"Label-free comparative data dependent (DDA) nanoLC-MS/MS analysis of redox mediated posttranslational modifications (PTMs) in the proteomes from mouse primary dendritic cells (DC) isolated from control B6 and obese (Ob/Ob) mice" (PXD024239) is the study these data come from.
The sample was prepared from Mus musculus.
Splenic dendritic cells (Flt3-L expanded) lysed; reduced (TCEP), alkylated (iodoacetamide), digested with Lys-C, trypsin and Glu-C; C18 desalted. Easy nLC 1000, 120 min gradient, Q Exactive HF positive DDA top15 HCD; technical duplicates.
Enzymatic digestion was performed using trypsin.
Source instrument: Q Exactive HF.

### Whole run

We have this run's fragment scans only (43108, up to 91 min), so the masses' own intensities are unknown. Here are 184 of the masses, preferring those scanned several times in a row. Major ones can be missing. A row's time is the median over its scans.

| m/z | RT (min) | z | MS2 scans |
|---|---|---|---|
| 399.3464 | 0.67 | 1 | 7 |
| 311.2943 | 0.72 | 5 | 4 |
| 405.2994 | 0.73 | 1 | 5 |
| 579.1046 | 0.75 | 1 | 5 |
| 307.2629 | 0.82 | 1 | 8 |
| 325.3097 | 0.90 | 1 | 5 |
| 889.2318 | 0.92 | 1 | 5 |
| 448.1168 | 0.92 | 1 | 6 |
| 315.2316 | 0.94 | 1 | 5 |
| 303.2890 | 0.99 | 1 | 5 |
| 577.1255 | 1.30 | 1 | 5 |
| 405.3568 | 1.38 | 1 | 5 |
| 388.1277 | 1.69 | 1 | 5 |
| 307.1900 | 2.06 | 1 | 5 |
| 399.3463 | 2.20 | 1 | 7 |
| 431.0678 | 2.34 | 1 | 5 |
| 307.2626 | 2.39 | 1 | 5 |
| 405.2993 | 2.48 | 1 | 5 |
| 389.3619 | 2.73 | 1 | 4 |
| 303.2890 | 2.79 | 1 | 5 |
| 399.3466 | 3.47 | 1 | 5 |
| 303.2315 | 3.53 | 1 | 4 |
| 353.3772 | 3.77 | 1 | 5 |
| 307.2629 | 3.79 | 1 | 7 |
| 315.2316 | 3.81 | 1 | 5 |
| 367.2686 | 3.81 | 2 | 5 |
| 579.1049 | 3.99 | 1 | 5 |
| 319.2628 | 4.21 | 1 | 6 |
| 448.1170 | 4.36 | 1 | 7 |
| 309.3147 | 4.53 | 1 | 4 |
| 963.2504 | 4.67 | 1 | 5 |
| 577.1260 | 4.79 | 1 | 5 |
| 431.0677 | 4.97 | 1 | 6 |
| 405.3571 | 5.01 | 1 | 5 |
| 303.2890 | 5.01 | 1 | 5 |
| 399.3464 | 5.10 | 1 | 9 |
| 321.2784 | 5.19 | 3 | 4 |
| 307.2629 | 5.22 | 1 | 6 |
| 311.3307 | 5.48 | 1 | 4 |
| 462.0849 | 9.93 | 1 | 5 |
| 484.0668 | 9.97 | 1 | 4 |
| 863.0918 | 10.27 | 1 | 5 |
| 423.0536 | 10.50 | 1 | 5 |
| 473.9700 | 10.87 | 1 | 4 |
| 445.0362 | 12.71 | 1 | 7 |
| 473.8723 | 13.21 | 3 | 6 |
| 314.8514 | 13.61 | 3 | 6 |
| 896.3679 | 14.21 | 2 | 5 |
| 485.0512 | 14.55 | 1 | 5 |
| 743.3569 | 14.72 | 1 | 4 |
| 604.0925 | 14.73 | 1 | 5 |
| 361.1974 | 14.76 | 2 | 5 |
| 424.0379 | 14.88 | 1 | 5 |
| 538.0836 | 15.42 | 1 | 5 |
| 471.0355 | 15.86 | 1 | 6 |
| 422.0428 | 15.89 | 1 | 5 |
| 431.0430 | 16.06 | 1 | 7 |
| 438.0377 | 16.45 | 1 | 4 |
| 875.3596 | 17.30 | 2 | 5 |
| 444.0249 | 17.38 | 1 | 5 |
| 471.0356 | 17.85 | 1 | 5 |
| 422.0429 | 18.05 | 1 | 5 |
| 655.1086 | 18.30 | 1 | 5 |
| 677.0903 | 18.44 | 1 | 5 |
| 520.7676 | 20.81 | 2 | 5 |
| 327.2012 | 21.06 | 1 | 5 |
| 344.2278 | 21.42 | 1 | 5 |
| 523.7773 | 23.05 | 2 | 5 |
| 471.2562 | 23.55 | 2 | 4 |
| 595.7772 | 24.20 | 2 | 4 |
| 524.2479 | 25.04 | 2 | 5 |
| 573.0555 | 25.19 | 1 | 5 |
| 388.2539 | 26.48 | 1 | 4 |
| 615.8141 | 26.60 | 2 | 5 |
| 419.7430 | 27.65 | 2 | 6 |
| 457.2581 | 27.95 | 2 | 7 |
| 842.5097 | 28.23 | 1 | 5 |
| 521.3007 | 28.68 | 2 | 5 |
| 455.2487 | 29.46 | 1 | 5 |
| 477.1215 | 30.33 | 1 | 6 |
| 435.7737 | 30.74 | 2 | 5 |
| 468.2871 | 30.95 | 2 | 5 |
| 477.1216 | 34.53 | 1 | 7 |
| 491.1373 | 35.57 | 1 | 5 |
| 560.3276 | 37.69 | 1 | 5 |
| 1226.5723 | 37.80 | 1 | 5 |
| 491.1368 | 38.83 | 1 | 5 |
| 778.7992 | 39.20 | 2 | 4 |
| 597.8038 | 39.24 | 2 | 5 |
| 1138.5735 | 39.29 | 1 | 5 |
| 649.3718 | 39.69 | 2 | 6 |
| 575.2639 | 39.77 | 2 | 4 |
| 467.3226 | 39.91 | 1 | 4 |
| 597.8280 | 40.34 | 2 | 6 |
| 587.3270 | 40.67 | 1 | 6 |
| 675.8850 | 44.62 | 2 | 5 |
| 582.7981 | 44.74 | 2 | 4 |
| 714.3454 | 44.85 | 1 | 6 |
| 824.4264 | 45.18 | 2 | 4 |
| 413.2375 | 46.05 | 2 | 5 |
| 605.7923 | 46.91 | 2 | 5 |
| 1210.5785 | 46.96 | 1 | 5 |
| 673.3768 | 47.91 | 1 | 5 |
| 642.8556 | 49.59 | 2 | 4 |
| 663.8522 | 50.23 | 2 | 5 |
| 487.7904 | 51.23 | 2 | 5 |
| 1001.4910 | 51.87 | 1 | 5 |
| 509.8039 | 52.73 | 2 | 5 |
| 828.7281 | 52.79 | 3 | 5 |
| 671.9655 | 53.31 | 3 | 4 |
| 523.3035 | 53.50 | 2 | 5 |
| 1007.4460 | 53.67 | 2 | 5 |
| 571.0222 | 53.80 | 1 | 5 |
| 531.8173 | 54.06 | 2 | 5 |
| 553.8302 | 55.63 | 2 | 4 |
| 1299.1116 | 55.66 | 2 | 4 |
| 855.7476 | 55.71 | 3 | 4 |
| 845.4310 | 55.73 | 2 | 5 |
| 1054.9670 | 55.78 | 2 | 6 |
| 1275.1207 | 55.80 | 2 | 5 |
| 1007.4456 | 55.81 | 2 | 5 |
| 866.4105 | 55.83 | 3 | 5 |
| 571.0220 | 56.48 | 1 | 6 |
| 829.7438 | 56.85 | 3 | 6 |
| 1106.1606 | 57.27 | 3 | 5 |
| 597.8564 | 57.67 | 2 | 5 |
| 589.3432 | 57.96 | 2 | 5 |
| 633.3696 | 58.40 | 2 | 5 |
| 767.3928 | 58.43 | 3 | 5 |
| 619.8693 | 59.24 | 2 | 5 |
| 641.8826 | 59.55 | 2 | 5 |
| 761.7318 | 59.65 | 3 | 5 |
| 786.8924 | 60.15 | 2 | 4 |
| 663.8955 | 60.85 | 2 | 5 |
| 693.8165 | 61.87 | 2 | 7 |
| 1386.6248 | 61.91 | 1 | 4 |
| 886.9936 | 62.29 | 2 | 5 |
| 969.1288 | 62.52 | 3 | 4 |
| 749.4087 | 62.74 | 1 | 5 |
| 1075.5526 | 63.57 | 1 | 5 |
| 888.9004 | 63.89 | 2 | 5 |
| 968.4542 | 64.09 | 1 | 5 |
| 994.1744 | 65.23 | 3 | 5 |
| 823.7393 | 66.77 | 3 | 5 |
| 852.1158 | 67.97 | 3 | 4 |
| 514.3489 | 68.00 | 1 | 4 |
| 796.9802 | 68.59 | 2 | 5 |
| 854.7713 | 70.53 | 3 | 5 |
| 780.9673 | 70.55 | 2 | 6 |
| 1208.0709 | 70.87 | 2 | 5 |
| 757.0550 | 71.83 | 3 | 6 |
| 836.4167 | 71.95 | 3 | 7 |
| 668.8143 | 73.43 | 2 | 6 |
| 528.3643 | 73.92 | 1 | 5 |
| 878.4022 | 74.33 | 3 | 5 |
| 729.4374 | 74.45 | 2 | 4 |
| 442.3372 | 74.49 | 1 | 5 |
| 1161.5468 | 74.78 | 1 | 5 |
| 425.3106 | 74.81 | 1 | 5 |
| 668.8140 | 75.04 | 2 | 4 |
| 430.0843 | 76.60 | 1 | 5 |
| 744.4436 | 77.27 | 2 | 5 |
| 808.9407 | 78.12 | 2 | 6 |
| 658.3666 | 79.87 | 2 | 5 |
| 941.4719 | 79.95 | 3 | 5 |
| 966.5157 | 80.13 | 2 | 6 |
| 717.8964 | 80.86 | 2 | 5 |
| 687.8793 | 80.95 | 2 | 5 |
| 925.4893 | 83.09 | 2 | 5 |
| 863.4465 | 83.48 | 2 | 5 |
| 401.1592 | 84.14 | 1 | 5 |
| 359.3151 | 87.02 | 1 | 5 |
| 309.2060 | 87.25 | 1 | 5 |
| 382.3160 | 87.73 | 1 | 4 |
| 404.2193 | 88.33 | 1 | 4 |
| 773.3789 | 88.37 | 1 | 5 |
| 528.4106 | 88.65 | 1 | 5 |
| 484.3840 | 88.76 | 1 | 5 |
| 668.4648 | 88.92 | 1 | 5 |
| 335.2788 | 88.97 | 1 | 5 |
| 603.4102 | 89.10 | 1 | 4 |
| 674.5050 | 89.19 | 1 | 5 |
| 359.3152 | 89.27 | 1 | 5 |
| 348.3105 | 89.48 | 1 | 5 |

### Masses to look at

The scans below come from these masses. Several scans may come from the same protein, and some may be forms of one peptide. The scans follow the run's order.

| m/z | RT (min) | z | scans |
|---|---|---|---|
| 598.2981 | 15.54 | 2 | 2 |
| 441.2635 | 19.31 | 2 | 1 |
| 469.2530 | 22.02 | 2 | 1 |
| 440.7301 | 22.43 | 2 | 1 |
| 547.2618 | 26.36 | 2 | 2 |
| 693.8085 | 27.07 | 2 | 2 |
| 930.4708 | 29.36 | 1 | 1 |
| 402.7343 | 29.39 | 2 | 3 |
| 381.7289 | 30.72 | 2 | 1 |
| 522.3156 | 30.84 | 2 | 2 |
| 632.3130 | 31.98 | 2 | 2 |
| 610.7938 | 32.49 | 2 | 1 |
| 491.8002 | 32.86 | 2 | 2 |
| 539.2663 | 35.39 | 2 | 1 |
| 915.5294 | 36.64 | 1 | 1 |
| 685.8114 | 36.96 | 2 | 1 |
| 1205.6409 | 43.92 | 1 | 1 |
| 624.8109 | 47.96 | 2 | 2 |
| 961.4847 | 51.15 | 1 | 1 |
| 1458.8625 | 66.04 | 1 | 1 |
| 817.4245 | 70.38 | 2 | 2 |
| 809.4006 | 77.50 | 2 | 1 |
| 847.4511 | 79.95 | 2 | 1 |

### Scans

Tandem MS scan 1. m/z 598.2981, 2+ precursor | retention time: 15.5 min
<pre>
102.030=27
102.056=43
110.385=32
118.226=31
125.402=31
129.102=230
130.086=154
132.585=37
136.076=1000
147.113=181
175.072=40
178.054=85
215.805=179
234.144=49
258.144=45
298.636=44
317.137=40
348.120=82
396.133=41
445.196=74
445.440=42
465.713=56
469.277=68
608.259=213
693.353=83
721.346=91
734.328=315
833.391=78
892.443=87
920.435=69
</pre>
Putative IDs:
1. RC(+57.02)QYLQAEK (prob. 99%)
Source protein: Myosin-9 (Myh9, Q8VDD5)
Fragment annotation: immonium Y (136.076), y1-H2O (129.102), b4 (608.259), y1 (147.113), y1-NH3 (130.086), b5 (721.346), a7 (892.443), b3 (445.196), b7 (920.435), y2-H2O (258.144), immonium E (102.056), b2 (317.137)

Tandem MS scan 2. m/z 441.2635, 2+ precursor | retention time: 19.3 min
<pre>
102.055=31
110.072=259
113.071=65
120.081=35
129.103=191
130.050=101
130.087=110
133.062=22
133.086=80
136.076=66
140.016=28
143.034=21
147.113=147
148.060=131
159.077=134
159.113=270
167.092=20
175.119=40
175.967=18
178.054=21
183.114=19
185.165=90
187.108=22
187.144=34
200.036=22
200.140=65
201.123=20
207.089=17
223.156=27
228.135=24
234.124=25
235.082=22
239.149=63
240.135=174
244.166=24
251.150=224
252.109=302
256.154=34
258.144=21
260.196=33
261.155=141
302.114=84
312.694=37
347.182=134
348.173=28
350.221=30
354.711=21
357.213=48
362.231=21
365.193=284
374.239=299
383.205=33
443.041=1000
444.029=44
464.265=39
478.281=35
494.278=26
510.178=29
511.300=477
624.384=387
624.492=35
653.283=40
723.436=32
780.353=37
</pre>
Putative IDs:
1. ASVLHNLK (prob. 99%)
Source protein: Myosin-9 (Myh9, Q8VDD5) (or a close relative)
Fragment annotation: y4 (511.300), y5 (624.384), y3 (374.239), int. LHN (365.193), immonium H (110.072), y1-H2O (129.103), b3-H2O (240.135), y1 (147.113), b2 (159.077), y1-NH3 (130.087), y3-NH3 (357.213), int. VLHN (464.265), y5^2 (312.694), y4^2 (256.154), y2 (260.196), int. VLH (350.221), y4-NH3 (494.278), y6^2 (362.231), b3 (258.144)

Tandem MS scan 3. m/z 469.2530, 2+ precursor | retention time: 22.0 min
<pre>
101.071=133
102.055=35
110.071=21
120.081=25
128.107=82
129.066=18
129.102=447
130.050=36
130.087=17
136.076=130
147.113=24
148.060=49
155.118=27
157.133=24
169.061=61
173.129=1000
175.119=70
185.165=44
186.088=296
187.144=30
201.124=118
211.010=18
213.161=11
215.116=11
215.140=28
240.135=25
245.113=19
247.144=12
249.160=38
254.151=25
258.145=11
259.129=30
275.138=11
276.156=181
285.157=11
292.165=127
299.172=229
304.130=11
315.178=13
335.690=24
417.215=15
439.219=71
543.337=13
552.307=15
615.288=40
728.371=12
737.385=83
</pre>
Putative IDs:
1. TVGQLYKE (prob. 99%)
Source protein: Myosin-9 (Myh9, Q8VDD5) (or a close relative)
Fragment annotation: a2 (173.129), int. GQ (186.088), int. GQL (299.172), y2 (276.156), immonium Q (101.071), immonium Y (136.076), int. YK (292.165), b2 (201.124), y6 (737.385), y3 (439.219), y1 (148.060), y1-H2O (130.050), immonium E (102.055), y2-NH3 (259.129), b3-H2O (240.135), y4 (552.307), b3 (258.145), int. VGQ (285.157)

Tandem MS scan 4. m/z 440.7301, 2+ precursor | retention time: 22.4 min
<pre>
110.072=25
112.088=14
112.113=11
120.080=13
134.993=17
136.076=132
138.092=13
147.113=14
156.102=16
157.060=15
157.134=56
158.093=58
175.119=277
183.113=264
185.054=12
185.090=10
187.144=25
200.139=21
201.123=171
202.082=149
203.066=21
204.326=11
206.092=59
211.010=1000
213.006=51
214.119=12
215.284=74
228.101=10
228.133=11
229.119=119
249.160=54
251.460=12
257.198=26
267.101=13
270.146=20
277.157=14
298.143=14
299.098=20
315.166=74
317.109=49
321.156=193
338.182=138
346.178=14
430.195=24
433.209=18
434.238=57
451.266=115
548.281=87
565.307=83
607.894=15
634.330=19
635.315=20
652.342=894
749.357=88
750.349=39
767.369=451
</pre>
Putative IDs:
1. LDSNLYR (prob. 99%)
Source protein: Myosin-9 (Myh9, Q8VDD5)
Fragment annotation: y5 (652.342), y6 (767.369), y1 (175.119), y2-NH3 (321.156), a2 (201.123), int. SN (202.082), y2 (338.182), immonium Y (136.076), b2 (229.119), y3 (451.266), y6-H2O (749.357), y4-NH3 (548.281), y4 (565.307), int. SNL (315.166), y1-NH3 (158.093), y3-NH3 (434.238), int. LY-CO (249.160), int. DSN (317.109), y6-NH3 (750.349), b4 (430.195), int. DS (203.066), int. NL-CO (200.139), int. DSN-H2O (299.098), y5-NH3 (635.315), y5-H2O (634.330), int. LY (277.157), immonium R-NH3 (112.088), b3-H2O (298.143), int. DS-H2O (185.054), int. NL (228.133)

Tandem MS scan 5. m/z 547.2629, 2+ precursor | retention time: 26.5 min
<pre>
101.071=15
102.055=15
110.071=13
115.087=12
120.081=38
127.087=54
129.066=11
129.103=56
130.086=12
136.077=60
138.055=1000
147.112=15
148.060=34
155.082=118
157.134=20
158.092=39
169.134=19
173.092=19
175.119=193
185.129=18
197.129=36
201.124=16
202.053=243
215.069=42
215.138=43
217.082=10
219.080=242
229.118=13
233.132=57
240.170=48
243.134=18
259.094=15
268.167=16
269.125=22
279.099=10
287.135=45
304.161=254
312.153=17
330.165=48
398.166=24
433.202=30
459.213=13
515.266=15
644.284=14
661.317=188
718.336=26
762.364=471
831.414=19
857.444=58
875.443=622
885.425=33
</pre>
Putative IDs:
1. AM(+15.99)ITDLEER (prob. 99%)
Source protein: Myosin-9 (Myh9, Q8VDD5)
Fragment annotation: y7 (875.443), y6 (762.364), y2 (304.161), b2 (219.080), y1 (175.119), b6 (661.317), b2-CH4SO (155.082), y7-H2O (857.444), int. ITD (330.165), y2-NH3 (287.135), int. IT (215.138), y1-NH3 (158.092), int. IT-H2O (197.129), y3 (433.202), int. LE (243.134), int. ITD-H2O (312.153), b3-CH4SO (268.167), int. DL-CO (201.124), precursor-CH4SO^2 (515.266), immonium E (102.055), int. EE (259.094), y5-NH3 (644.284), int. DL (229.118), int. TD (217.082)

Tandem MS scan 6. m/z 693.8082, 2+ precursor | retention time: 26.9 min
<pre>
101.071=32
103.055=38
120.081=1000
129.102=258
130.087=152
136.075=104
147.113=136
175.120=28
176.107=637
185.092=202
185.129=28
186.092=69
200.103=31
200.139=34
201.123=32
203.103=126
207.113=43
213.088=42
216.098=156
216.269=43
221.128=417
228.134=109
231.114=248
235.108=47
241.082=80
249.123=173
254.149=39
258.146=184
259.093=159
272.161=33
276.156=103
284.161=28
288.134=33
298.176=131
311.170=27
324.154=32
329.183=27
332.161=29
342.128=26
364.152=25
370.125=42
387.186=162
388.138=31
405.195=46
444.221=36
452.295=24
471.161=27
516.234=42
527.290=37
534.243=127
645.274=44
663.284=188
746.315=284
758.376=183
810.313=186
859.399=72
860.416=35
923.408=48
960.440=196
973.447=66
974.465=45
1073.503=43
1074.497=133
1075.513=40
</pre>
Putative IDs:
1. FTTNLM(+15.99)EEEEK (prob. 99%)
Source protein: Myosin-9 (Myh9, Q8VDD5)
Fragment annotation: immonium F (120.081), a2 (221.128), y6-CH4SO (746.315), y1-H2O (129.102), b2-H2O (231.114), int. TT-H2O (185.092), y5 (663.284), y6 (810.313), y2-H2O (258.146), b2 (249.123), y3-H2O (387.186), int. EE (259.093), int. TN (216.098), y1-NH3 (130.087), y1 (147.113), y9-CH4SO (1074.497), y4 (534.243), int. TT (203.103), int. NL (228.134), y2 (276.156), int. EE-H2O (241.082), y7-CH4SO (859.399), y8-CH4SO (973.447), y7 (923.408), y3 (405.195), y5-H2O (645.274), int. EEE-H2O (370.125), y4-H2O (516.234), int. NL-CO (200.139), int. EEE (388.138), b3-H2O (332.161), int. TNL (329.183), int. TNL-H2O (311.170)

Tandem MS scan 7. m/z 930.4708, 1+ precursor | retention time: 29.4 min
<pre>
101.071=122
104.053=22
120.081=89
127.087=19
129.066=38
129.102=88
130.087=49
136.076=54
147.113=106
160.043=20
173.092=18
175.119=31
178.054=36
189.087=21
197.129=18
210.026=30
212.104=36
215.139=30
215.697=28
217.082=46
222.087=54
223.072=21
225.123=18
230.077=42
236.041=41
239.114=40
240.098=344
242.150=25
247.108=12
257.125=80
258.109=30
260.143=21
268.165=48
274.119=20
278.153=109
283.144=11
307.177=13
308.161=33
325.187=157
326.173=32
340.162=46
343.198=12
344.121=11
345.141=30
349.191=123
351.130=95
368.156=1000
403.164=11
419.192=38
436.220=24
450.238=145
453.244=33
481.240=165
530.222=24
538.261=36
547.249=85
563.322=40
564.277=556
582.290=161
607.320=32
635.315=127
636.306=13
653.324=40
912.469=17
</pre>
Putative IDs:
1. (-17.03)-QQQLTAMK (prob. 99%)
Source protein: Myosin-9 (Myh9, Q8VDD5) (or a close relative)
Fragment annotation: b3 (368.156), b5-H2O (564.277), b2 (240.098), b4 (481.240), b5 (582.290), int. QLT-H2O (325.187), y4 (450.238), b6-H2O (635.315), y3 (349.191), immonium Q (101.071), y2 (278.153), y1 (147.113), y1-H2O (129.102), int. QQ (257.125), a3 (340.162), y5 (563.322), b6 (653.324), a2 (212.104), a4 (453.244), int. LT (215.139), int. QL (242.150), immonium M (104.053), y2-H2O (260.143), int. LT-H2O (197.129), int. TA (173.092), int. QLT (343.198)

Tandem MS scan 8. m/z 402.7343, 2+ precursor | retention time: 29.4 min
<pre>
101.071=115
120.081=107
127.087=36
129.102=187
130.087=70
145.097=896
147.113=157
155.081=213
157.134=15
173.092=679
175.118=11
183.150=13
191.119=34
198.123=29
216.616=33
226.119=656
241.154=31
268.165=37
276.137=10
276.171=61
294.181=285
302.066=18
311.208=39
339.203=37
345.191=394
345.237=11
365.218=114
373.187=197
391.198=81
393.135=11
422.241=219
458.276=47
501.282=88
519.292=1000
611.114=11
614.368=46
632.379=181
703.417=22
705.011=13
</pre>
Putative IDs:
1. TALPGAFK (prob. 99%)
Source protein: Myosin-9 (Myh9, Q8VDD5)
Fragment annotation: y5 (519.292), a2 (145.097), b2 (173.092), int. PGA (226.119), y2 (294.181), y4 (422.241), b2-H2O (155.081), int. PGAF (373.187), y1-H2O (129.102), y6 (632.379), y1 (147.113), y3 (365.218), immonium F (120.081), y1-NH3 (130.087), y2-H2O (276.171), b3-H2O (268.165), int. ALPG (339.203), y7 (703.417)

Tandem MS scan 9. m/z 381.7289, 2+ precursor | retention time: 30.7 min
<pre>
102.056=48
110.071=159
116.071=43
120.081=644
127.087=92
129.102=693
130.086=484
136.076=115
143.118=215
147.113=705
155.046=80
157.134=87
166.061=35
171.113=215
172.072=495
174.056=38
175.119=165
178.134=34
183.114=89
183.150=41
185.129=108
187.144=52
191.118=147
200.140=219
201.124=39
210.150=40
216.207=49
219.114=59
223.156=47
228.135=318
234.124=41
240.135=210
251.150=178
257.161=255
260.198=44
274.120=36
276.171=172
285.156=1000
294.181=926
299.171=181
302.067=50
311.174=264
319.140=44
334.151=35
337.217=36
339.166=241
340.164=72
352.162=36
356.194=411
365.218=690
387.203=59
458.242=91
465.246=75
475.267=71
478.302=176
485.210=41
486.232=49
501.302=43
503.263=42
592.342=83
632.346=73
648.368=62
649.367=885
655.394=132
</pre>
Putative IDs:
1. LGNIAFK (prob. 99%)
Source protein: Myosin-9 (Myh9, Q8VDD5)
Fragment annotation: b3 (285.156), y2 (294.181), y6 (649.367), y1 (147.113), y1-H2O (129.102), y3 (365.218), immonium F (120.081), int. GN (172.072), y1-NH3 (130.086), int. GNIA (356.194), int. NI (228.135), a3 (257.161), int. NI-CO (200.140), a2 (143.118), b2 (171.113), int. NIA (299.171), y4 (478.302), y2-H2O (276.171), int. AF-CO (191.118), int. IA (185.129), int. IA-CO (157.134), y5 (592.342), y6-NH3 (632.346), int. AF (219.114)

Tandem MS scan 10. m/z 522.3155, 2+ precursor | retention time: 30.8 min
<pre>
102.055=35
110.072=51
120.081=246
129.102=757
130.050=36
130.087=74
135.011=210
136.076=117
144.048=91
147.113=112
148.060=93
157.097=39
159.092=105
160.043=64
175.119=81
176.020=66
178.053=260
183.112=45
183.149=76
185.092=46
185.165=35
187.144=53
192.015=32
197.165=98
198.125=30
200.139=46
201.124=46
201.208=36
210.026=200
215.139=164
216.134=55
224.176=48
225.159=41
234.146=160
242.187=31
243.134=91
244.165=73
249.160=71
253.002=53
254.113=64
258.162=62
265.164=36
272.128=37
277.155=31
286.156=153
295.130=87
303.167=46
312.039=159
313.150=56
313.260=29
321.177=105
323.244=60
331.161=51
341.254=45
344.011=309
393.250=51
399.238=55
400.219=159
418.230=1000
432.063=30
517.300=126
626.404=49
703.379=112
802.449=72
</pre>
Putative IDs:
1. KLVWVPSSK (prob. 99%)
Source protein: Myosin-9 (Myh9, Q8VDD5)
Fragment annotation: y4 (418.230), y1-H2O (129.102), y2 (234.146), y4-H2O (400.219), y5 (517.300), y6 (703.379), y1 (147.113), immonium W (159.092), y3 (321.177), y1-NH3 (130.087), y7 (802.449), b3-H2O (323.244), y2-H2O (216.134), int. LVW (399.238), b5 (626.404), b2-H2O (224.176), y3-H2O (303.167), b3 (341.254), b2-NH3 (225.159), b2 (242.187), a3 (313.260)

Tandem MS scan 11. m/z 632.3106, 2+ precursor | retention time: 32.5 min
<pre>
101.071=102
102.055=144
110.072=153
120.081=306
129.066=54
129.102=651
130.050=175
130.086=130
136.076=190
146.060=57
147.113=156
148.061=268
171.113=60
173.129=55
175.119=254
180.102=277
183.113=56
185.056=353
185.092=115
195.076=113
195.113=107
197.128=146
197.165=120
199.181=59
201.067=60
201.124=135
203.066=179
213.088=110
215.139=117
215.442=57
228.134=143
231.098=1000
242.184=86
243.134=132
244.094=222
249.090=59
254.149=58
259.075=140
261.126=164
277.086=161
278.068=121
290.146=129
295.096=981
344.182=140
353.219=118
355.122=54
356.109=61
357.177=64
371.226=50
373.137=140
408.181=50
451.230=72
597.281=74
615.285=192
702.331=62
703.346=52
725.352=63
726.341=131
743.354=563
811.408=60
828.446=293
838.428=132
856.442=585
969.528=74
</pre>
Putative IDs:
1. KLEEDQIIM(+15.99)E (prob. 99%)
Source protein: Myosin-9 (Myh9, Q8VDD5)
Fragment annotation: y2-CH4SO (231.098), y2 (295.096), b7 (856.442), b6 (743.354), a7 (828.446), y1 (148.061), y1-H2O (130.050), y2-H2O (277.086), immonium E (102.055), y3-CH4SO (344.182), int. EDQ (373.137), b7-H2O (838.428), b6-NH3 (726.341), b3-H2O (353.219), immonium Q (101.071), b2 (242.184), b8 (969.528), b5-H2O (597.281), int. DQI (357.177), b6-H2O (725.352), int. EDQ-H2O (355.122), b3 (371.226), y3 (408.181)

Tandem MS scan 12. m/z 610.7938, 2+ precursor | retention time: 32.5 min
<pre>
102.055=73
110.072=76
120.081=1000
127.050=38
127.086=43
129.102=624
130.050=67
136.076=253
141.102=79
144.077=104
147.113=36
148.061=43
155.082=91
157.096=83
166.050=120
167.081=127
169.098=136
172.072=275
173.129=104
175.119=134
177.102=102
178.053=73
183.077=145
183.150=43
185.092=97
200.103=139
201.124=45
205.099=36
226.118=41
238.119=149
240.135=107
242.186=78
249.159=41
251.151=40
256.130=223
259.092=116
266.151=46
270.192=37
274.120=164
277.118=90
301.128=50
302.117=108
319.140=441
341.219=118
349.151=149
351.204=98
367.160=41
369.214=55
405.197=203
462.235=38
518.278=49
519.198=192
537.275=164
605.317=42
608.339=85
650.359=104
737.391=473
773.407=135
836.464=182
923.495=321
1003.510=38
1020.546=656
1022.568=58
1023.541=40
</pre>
Putative IDs:
1. NGFEPASLKEE (prob. 99%)
Source protein: Myosin-9 (Myh9, Q8VDD5)
Fragment annotation: immonium F (120.081), b3 (319.140), b2 (172.072), int. PAS (256.130), y3 (405.197), b10^2 (537.275), int. PAS-H2O (238.119), y7 (773.407), y2-H2O (259.092), b3-NH3 (302.117), a2 (144.077), immonium E (102.055), y1-H2O (130.050), int. PASL (369.214), b3-H2O (301.128), y4 (518.278), y1 (148.061), y5 (605.317)

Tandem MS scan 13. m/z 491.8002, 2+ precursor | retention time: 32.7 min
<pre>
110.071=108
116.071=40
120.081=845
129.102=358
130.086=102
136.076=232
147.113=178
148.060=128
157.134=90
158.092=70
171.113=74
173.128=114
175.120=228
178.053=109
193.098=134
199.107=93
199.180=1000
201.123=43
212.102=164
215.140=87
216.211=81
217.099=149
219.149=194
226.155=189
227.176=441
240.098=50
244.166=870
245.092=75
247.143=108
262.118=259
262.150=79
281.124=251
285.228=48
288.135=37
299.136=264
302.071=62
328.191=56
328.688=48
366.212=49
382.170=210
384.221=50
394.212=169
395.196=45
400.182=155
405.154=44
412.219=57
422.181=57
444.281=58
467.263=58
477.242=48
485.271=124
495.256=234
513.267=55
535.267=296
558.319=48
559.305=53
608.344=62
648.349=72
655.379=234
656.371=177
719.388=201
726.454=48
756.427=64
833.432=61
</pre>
Putative IDs:
1. ILTPNSIPK (prob. 99%)
Source protein: Myosin-9 (Myh9, Q8VDD5)
Fragment annotation: a2 (199.180), y2 (244.166), b2 (227.176), y1-H2O (129.102), int. PNS (299.136), int. PNS-H2O (281.124), y6 (655.379), y2-H2O (226.155), y1 (147.113), int. TPNS (400.182), y1-NH3 (130.086), y7 (756.427), b6-H2O (608.344), y4 (444.281), int. PNSI (412.219), y6^2 (328.191), y5 (558.319)

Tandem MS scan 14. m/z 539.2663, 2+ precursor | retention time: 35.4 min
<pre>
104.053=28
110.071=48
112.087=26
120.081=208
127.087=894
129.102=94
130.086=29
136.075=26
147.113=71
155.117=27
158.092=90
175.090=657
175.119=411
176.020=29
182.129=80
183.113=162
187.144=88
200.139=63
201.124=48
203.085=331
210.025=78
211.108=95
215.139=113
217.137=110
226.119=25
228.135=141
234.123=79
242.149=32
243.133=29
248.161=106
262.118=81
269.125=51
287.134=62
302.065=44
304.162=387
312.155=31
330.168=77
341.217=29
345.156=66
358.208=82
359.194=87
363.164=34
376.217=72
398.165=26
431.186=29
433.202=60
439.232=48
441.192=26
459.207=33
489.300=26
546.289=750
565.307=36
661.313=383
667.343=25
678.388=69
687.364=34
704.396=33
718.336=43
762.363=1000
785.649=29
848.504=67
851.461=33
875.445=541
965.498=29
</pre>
Relative to scan 5, this peptide measures about 15.99 Da lighter. Recurring here: that scan's y1, y2, y3, y6 and y7. Moved by the same mass: that scan's b2 to 203.085.
Putative IDs:
1. AMITDLEER (prob. 99%)
Source protein: Myosin-9 (Myh9, Q8VDD5)
Fragment annotation: y6 (762.363), y4 (546.289), a2 (175.090), y7 (875.445), y1 (175.119), y2 (304.162), y5 (661.313), b2 (203.085), int. IT (215.139), y1-NH3 (158.092), int. IT-CO (187.144), int. ITD (330.168), y2-NH3 (287.134), y3 (433.202), int. TDLE (459.207), int. ITD-H2O (312.155), int. LE (243.133), immonium M (104.053), immonium R-NH3 (112.087)

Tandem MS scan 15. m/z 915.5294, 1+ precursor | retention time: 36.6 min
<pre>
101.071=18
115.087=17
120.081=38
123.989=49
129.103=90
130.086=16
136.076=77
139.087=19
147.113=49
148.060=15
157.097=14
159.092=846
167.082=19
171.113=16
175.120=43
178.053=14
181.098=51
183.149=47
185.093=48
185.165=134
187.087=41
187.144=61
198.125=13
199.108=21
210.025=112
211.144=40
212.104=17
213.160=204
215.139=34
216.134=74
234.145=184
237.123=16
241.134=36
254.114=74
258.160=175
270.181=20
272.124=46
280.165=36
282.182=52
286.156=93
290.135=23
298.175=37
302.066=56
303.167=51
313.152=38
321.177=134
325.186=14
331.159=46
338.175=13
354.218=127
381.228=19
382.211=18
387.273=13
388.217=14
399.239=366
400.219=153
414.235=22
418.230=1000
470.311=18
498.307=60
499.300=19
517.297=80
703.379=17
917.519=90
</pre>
Relative to scan 10, the neutral mass is about 128.09 Da lighter. The peaks in common include that scan's y1, y2, y3, y4, y5 and y6. Shifted by that mass: scan 10's b3 to 213.160 (b2 here), b5 to 498.307 (b4 here).
Putative IDs:
1. LVWVPSSK (prob. 99%)
Source protein: Myosin-9 (Myh9, Q8VDD5)
Fragment annotation: y4 (418.230), immonium W (159.092), b3 (399.239), b2 (213.160), y2 (234.145), int. VW-CO (258.160), y4-H2O (400.219), a2 (185.165), y3 (321.177), int. VW (286.156), y1-H2O (129.103), y5 (517.297), y2-H2O (216.134), int. PSS-H2O (254.114), b4 (498.307), y3-H2O (303.167), y1 (147.113), int. PS (185.093), int. PSS (272.124), int. PS-H2O (167.082), a4 (470.311), y6 (703.379), int. PS-CO (157.097)

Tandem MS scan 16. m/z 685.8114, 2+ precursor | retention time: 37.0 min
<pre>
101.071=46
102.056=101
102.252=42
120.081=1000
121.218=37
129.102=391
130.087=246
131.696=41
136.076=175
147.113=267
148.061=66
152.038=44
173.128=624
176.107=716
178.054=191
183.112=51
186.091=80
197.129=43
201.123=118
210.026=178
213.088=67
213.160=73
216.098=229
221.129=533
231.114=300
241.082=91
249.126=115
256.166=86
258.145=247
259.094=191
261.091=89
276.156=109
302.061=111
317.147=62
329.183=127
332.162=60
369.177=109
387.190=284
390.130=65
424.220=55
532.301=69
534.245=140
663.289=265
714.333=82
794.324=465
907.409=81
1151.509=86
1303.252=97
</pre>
Compared with scan 6, the neutral mass is about 15.99 Da lighter. The peaks in common include scan 6's b2, y1, y2, y4 and y5. Shifted by that mass: that scan's y6 to 794.324, y7 to 907.409.
Putative IDs:
1. FTTNLMEEEEK (prob. 99%)
Source protein: Myosin-9 (Myh9, Q8VDD5)
Fragment annotation: immonium F (120.081), a2 (221.129), y6 (794.324), y1-H2O (129.102), b2-H2O (231.114), y3-H2O (387.190), y1 (147.113), y5 (663.289), y2-H2O (258.145), y1-NH3 (130.087), int. TN (216.098), int. EE (259.094), y4 (534.245), int. TNL (329.183), b2 (249.126), y2 (276.156), immonium E (102.056), int. EE-H2O (241.082), int. ME (261.091), y7 (907.409), int. TTN (317.147), b3-H2O (332.162)

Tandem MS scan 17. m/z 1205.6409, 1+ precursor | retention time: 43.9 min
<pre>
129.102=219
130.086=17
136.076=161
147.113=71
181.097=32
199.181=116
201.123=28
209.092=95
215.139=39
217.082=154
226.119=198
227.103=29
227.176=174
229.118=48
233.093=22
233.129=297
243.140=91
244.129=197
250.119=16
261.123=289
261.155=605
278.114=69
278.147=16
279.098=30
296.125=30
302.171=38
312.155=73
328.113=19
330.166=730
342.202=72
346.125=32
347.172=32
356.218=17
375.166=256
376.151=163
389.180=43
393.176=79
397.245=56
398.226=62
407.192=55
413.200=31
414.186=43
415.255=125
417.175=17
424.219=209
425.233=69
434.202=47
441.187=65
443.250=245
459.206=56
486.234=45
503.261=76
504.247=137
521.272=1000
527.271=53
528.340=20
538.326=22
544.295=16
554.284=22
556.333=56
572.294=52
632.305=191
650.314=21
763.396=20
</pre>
Putative IDs:
1. TDLLLEPYNK (prob. 99%)
Source protein: Myosin-9 (Myh9, Q8VDD5)
Fragment annotation: y4 (521.272), b3 (330.166), y2 (261.155), int. PY-CO (233.129), int. PY (261.123), int. PYN (375.166), b4 (443.250), y1-H2O (129.102), y3 (424.219), y5-H2O (632.305), int. LL (227.176), immonium Y (136.076), b2 (217.082), a4 (415.255), int. LL-CO (199.181), int. EP-H2O (209.092), y4-H2O (503.261), int. DLL (342.202), y1 (147.113), int. YN (278.114), b5 (556.333), int. DL (229.118), a3 (302.171), int. EP (227.103), int. DL-CO (201.123), b5-H2O (538.326), y5 (650.314), a5 (528.340), y6 (763.396), int. LLE (356.218), int. YN-CO (250.119)

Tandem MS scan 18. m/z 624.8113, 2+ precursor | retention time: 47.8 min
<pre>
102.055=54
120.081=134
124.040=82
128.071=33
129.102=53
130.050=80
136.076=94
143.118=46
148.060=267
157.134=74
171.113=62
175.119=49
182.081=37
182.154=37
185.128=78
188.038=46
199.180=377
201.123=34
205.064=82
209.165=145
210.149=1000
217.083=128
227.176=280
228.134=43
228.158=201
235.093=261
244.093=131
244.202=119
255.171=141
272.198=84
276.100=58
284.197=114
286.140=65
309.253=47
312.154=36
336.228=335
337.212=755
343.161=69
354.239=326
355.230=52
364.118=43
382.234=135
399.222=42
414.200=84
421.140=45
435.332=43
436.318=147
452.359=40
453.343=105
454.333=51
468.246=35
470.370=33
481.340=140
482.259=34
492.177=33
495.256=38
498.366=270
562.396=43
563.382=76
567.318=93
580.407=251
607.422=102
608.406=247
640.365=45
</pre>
Putative IDs:
1. IIGLDQVAGM(+15.99)SE (prob. 75%)
Source protein: Myosin-9 (Myh9, Q8VDD5), if the peptide is right
Fragment annotation: a2 (199.180), b2 (227.176), y1 (148.060), y2 (235.093), b2-H2O (209.165), y2-H2O (217.083), b3 (284.197), int. GLDQ (414.200), y1-H2O (130.050), int. DQV (343.161), int. GLD (286.140), int. AGM(+15.99) (276.100), immonium E (102.055), y4-H2O (421.140), b6 (640.365), y3-H2O (364.118), int. VAG (228.134), int. IGLD (399.222), y5-H2O (492.177)

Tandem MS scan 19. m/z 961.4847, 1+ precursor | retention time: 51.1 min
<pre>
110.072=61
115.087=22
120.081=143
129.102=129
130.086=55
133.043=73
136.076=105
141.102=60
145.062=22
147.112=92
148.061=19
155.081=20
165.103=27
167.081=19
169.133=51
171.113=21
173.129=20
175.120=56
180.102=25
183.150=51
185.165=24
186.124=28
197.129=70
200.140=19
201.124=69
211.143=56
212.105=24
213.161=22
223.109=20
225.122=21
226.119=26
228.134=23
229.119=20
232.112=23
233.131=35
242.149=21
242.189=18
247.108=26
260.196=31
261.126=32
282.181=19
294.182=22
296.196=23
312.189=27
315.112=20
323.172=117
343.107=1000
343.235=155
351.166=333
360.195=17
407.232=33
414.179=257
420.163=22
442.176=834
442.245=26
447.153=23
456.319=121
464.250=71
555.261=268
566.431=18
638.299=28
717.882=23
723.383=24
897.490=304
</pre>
Putative IDs:
1. (-17.03)-QAC(+57.02)VLM(+15.99)IK (prob. 99%)
Source protein: Myosin-9 (Myh9, Q8VDD5)
Fragment annotation: b3 (343.107), b4 (442.176), precursor-CH4SO (897.490), b5 (555.261), a4 (414.179), y3-CH4SO (343.235), y1-H2O (129.102), y4-CH4SO (456.319), y1 (147.112), immonium C(cam) (133.043), int. LM(+15.99)-CO (233.131), y3 (407.232), int. LM(+15.99) (261.126), y2 (260.196), b6-CH4SO (638.299), int. VL-CO (185.165), int. VL (213.161), a2 (155.081), a3 (315.112), int. VLM(+15.99) (360.195)

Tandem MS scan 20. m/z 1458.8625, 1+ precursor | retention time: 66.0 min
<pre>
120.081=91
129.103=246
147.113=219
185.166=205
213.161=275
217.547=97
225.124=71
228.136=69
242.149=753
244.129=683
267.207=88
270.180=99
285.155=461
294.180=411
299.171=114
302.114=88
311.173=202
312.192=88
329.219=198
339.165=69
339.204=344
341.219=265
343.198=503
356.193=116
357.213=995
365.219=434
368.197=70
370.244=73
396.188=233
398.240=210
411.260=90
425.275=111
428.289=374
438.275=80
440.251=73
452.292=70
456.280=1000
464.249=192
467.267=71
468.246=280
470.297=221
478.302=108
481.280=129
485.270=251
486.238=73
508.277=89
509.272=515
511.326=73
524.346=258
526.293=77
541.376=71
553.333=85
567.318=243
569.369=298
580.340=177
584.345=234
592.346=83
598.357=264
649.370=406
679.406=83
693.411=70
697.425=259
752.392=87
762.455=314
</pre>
Against scan 9, this peptide measures about 696.41 Da heavier. The peaks in common include scan 9's y1, y2, y3, y4, y5 and y6.
Putative IDs:
1. VISGVLQLGNIAFK (prob. 99%)
Source protein: Myosin-9 (Myh9, Q8VDD5)
Fragment annotation: b5 (456.280), b4 (357.213), int. SGV (244.129), int. LGN (285.155), y3 (365.219), y2 (294.180), y6 (649.370), a5 (428.289), y7 (762.455), b6 (569.369), b2 (213.161), int. VLQ (341.219), b7 (697.425), y1-H2O (129.103), y1 (147.113), int. GVLQ (398.240), a2 (185.166), a4 (329.219), int. GNIA (356.193), int. QLG (299.171), y4 (478.302), int. GVL (270.180), immonium F (120.081), y5 (592.346), b7-H2O (679.406)

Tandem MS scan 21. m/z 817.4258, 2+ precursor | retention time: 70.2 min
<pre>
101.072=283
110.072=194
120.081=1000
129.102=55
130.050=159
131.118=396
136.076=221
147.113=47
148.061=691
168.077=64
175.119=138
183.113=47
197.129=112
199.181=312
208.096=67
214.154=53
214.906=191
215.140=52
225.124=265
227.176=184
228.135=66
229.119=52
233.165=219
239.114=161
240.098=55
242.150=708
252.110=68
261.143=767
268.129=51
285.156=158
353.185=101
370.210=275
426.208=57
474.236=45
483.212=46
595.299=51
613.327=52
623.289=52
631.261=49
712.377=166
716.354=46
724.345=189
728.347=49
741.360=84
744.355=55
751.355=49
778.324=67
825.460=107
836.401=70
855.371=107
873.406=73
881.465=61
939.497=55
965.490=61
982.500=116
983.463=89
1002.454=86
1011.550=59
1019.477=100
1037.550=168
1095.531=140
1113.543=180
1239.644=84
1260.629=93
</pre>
Putative IDs:
1. LQQLFNHTMFILE (prob. 99%)
Source protein: Myosin-9 (Myh9, Q8VDD5) (or a close relative)
Fragment annotation: immonium F (120.081), y2 (261.143), b2 (242.150), y1 (148.061), int. IL-CO (199.181), immonium Q (101.072), b3 (370.210), b2-NH3 (225.124), immonium H (110.072), int. IL (227.176), b9 (1113.543), int. HT (239.114), y1-H2O (130.050), b9-H2O (1095.531), b8 (982.500), b3-NH3 (353.185), b10 (1260.629), int. NH (252.110), b7 (881.465), b8-NH3 (965.490), a2 (214.154), b5-NH3 (613.327)

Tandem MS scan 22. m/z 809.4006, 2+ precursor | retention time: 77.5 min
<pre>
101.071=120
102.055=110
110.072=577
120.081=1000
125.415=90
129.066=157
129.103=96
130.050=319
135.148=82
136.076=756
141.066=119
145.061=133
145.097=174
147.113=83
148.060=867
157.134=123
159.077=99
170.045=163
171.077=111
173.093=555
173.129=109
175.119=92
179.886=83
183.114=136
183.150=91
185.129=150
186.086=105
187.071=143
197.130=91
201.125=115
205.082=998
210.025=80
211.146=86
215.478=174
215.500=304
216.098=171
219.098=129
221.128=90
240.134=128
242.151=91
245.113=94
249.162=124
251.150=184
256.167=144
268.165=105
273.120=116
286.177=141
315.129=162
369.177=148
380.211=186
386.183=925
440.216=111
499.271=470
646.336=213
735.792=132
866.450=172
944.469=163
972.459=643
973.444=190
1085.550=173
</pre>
Putative IDs:
1. TFHIFYYLLSGAGE (prob. 99%)
Source protein: Myosin-9 (Myh9, Q8VDD5)
Fragment annotation: immonium F (120.081), y2 (205.082), b3 (386.183), y1 (148.060), immonium Y (136.076), b7 (972.459), immonium H (110.072), b4 (499.271), y1-H2O (130.050), b5 (646.336), int. HI (251.150), b8 (1085.550), int. SGA (216.098), a7 (944.469), y4-H2O (315.129), int. GA (129.066), y2-H2O (187.071), int. LS-H2O (183.114), int. SG (145.061), int. GA-CO (101.071), int. SGAG (273.120), int. LS (201.125), int. YYL (440.216), immonium E (102.055), int. LS-CO (173.129), int. GAG (186.086), a2 (221.128)

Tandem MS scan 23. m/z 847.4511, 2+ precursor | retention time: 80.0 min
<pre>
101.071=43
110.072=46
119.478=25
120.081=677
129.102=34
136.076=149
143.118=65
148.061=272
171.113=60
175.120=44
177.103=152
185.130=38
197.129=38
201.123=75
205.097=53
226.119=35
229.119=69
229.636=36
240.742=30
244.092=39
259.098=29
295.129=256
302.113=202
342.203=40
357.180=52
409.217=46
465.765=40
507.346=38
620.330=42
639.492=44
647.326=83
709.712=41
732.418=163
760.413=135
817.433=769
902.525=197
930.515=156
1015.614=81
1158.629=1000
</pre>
Putative IDs:
1. RQGASFIGILDIAGFE (prob. 65%)
2. RQGASFLGILDIAGFE (prob. 25%)
The sequence fits with Ile and with Leu.
Source protein: Myosin-9 (Myh9, Q8VDD5) (or a close relative)
Fragment annotation, taking the likeliest candidate: b11 (1158.629), b8 (817.433), immonium F (120.081), y1 (148.061), y2 (295.129), a9 (902.525), a7 (732.418), b9 (930.515), int. GF-CO (177.103), b7 (760.413), b6 (647.326), int. LD-CO (201.123), int. LD (229.119), int. IG-CO (143.118), int. IG (171.113), int. GF (205.097), int. DIAG (357.180), b8^2 (409.217), immonium Q (101.071), b9^2 (465.765), int. ILD (342.203), int. IA (185.130)

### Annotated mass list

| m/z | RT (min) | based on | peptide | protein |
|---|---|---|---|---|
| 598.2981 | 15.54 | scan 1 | RC(+57.02)QYLQAEK | Myh9 |
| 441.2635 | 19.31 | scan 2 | ASVLHNLK | Myh9 (or a close relative) |
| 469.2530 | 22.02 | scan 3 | TVGQLYKE | Myh9 (or a close relative) |
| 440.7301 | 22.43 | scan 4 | LDSNLYR | Myh9 |
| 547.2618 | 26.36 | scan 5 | AM(+15.99)ITDLEER | Myh9 |
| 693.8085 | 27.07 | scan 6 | FTTNLM(+15.99)EEEEK | Myh9 |
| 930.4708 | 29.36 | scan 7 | (-17.03)-QQQLTAMK | Myh9 (or a close relative) |
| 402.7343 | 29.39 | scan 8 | TALPGAFK | Myh9 |
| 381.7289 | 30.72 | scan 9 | LGNIAFK | Myh9 |
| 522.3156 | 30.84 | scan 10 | KLVWVPSSK | Myh9 |
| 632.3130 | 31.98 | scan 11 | KLEEDQIIM(+15.99)E | Myh9 |
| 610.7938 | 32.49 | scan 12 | NGFEPASLKEE | Myh9 |
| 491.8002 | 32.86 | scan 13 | ILTPNSIPK | Myh9 |
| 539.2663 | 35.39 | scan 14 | AMITDLEER | Myh9 |
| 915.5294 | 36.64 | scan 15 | LVWVPSSK | Myh9 |
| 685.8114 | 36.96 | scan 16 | FTTNLMEEEEK | Myh9 |
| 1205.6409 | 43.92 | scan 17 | TDLLLEPYNK | Myh9 |
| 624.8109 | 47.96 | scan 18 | IIGLDQVAGM(+15.99)SE (uncertain) | Myh9, if the peptide is right |
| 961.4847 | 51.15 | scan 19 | (-17.03)-QAC(+57.02)VLM(+15.99)IK | Myh9 |
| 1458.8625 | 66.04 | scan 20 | VISGVLQLGNIAFK | Myh9 |
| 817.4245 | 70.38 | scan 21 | LQQLFNHTMFILE | Myh9 (or a close relative) |
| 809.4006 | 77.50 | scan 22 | TFHIFYYLLSGAGE | Myh9 |
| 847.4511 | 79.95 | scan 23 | RQGASFIGILDIAGFE (I or L uncertain) | Myh9 (or a close relative) |

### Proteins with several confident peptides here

- Scans 1, 2, 3, 4, 5, 6, 7, 8, 9, 10, 11, 12, 13, 14, 15, 16, 17, 19, 20, 21, 22 and 23: 20 peptides of Myosin-9 (Myh9, Q8VDD5). These scans cover residues 30-49, 95-102, 273-286, 290-299, 342-355, 442-457, 476-488, 630-637, 645-652, 723-731, 738-745, 749-755, 803-810, 930-938, 975-984, 1004-1014 and 1027-1035 of its 1960 residues. 5 of the peptides could also come from a close relative. Scan 18 may belong here too.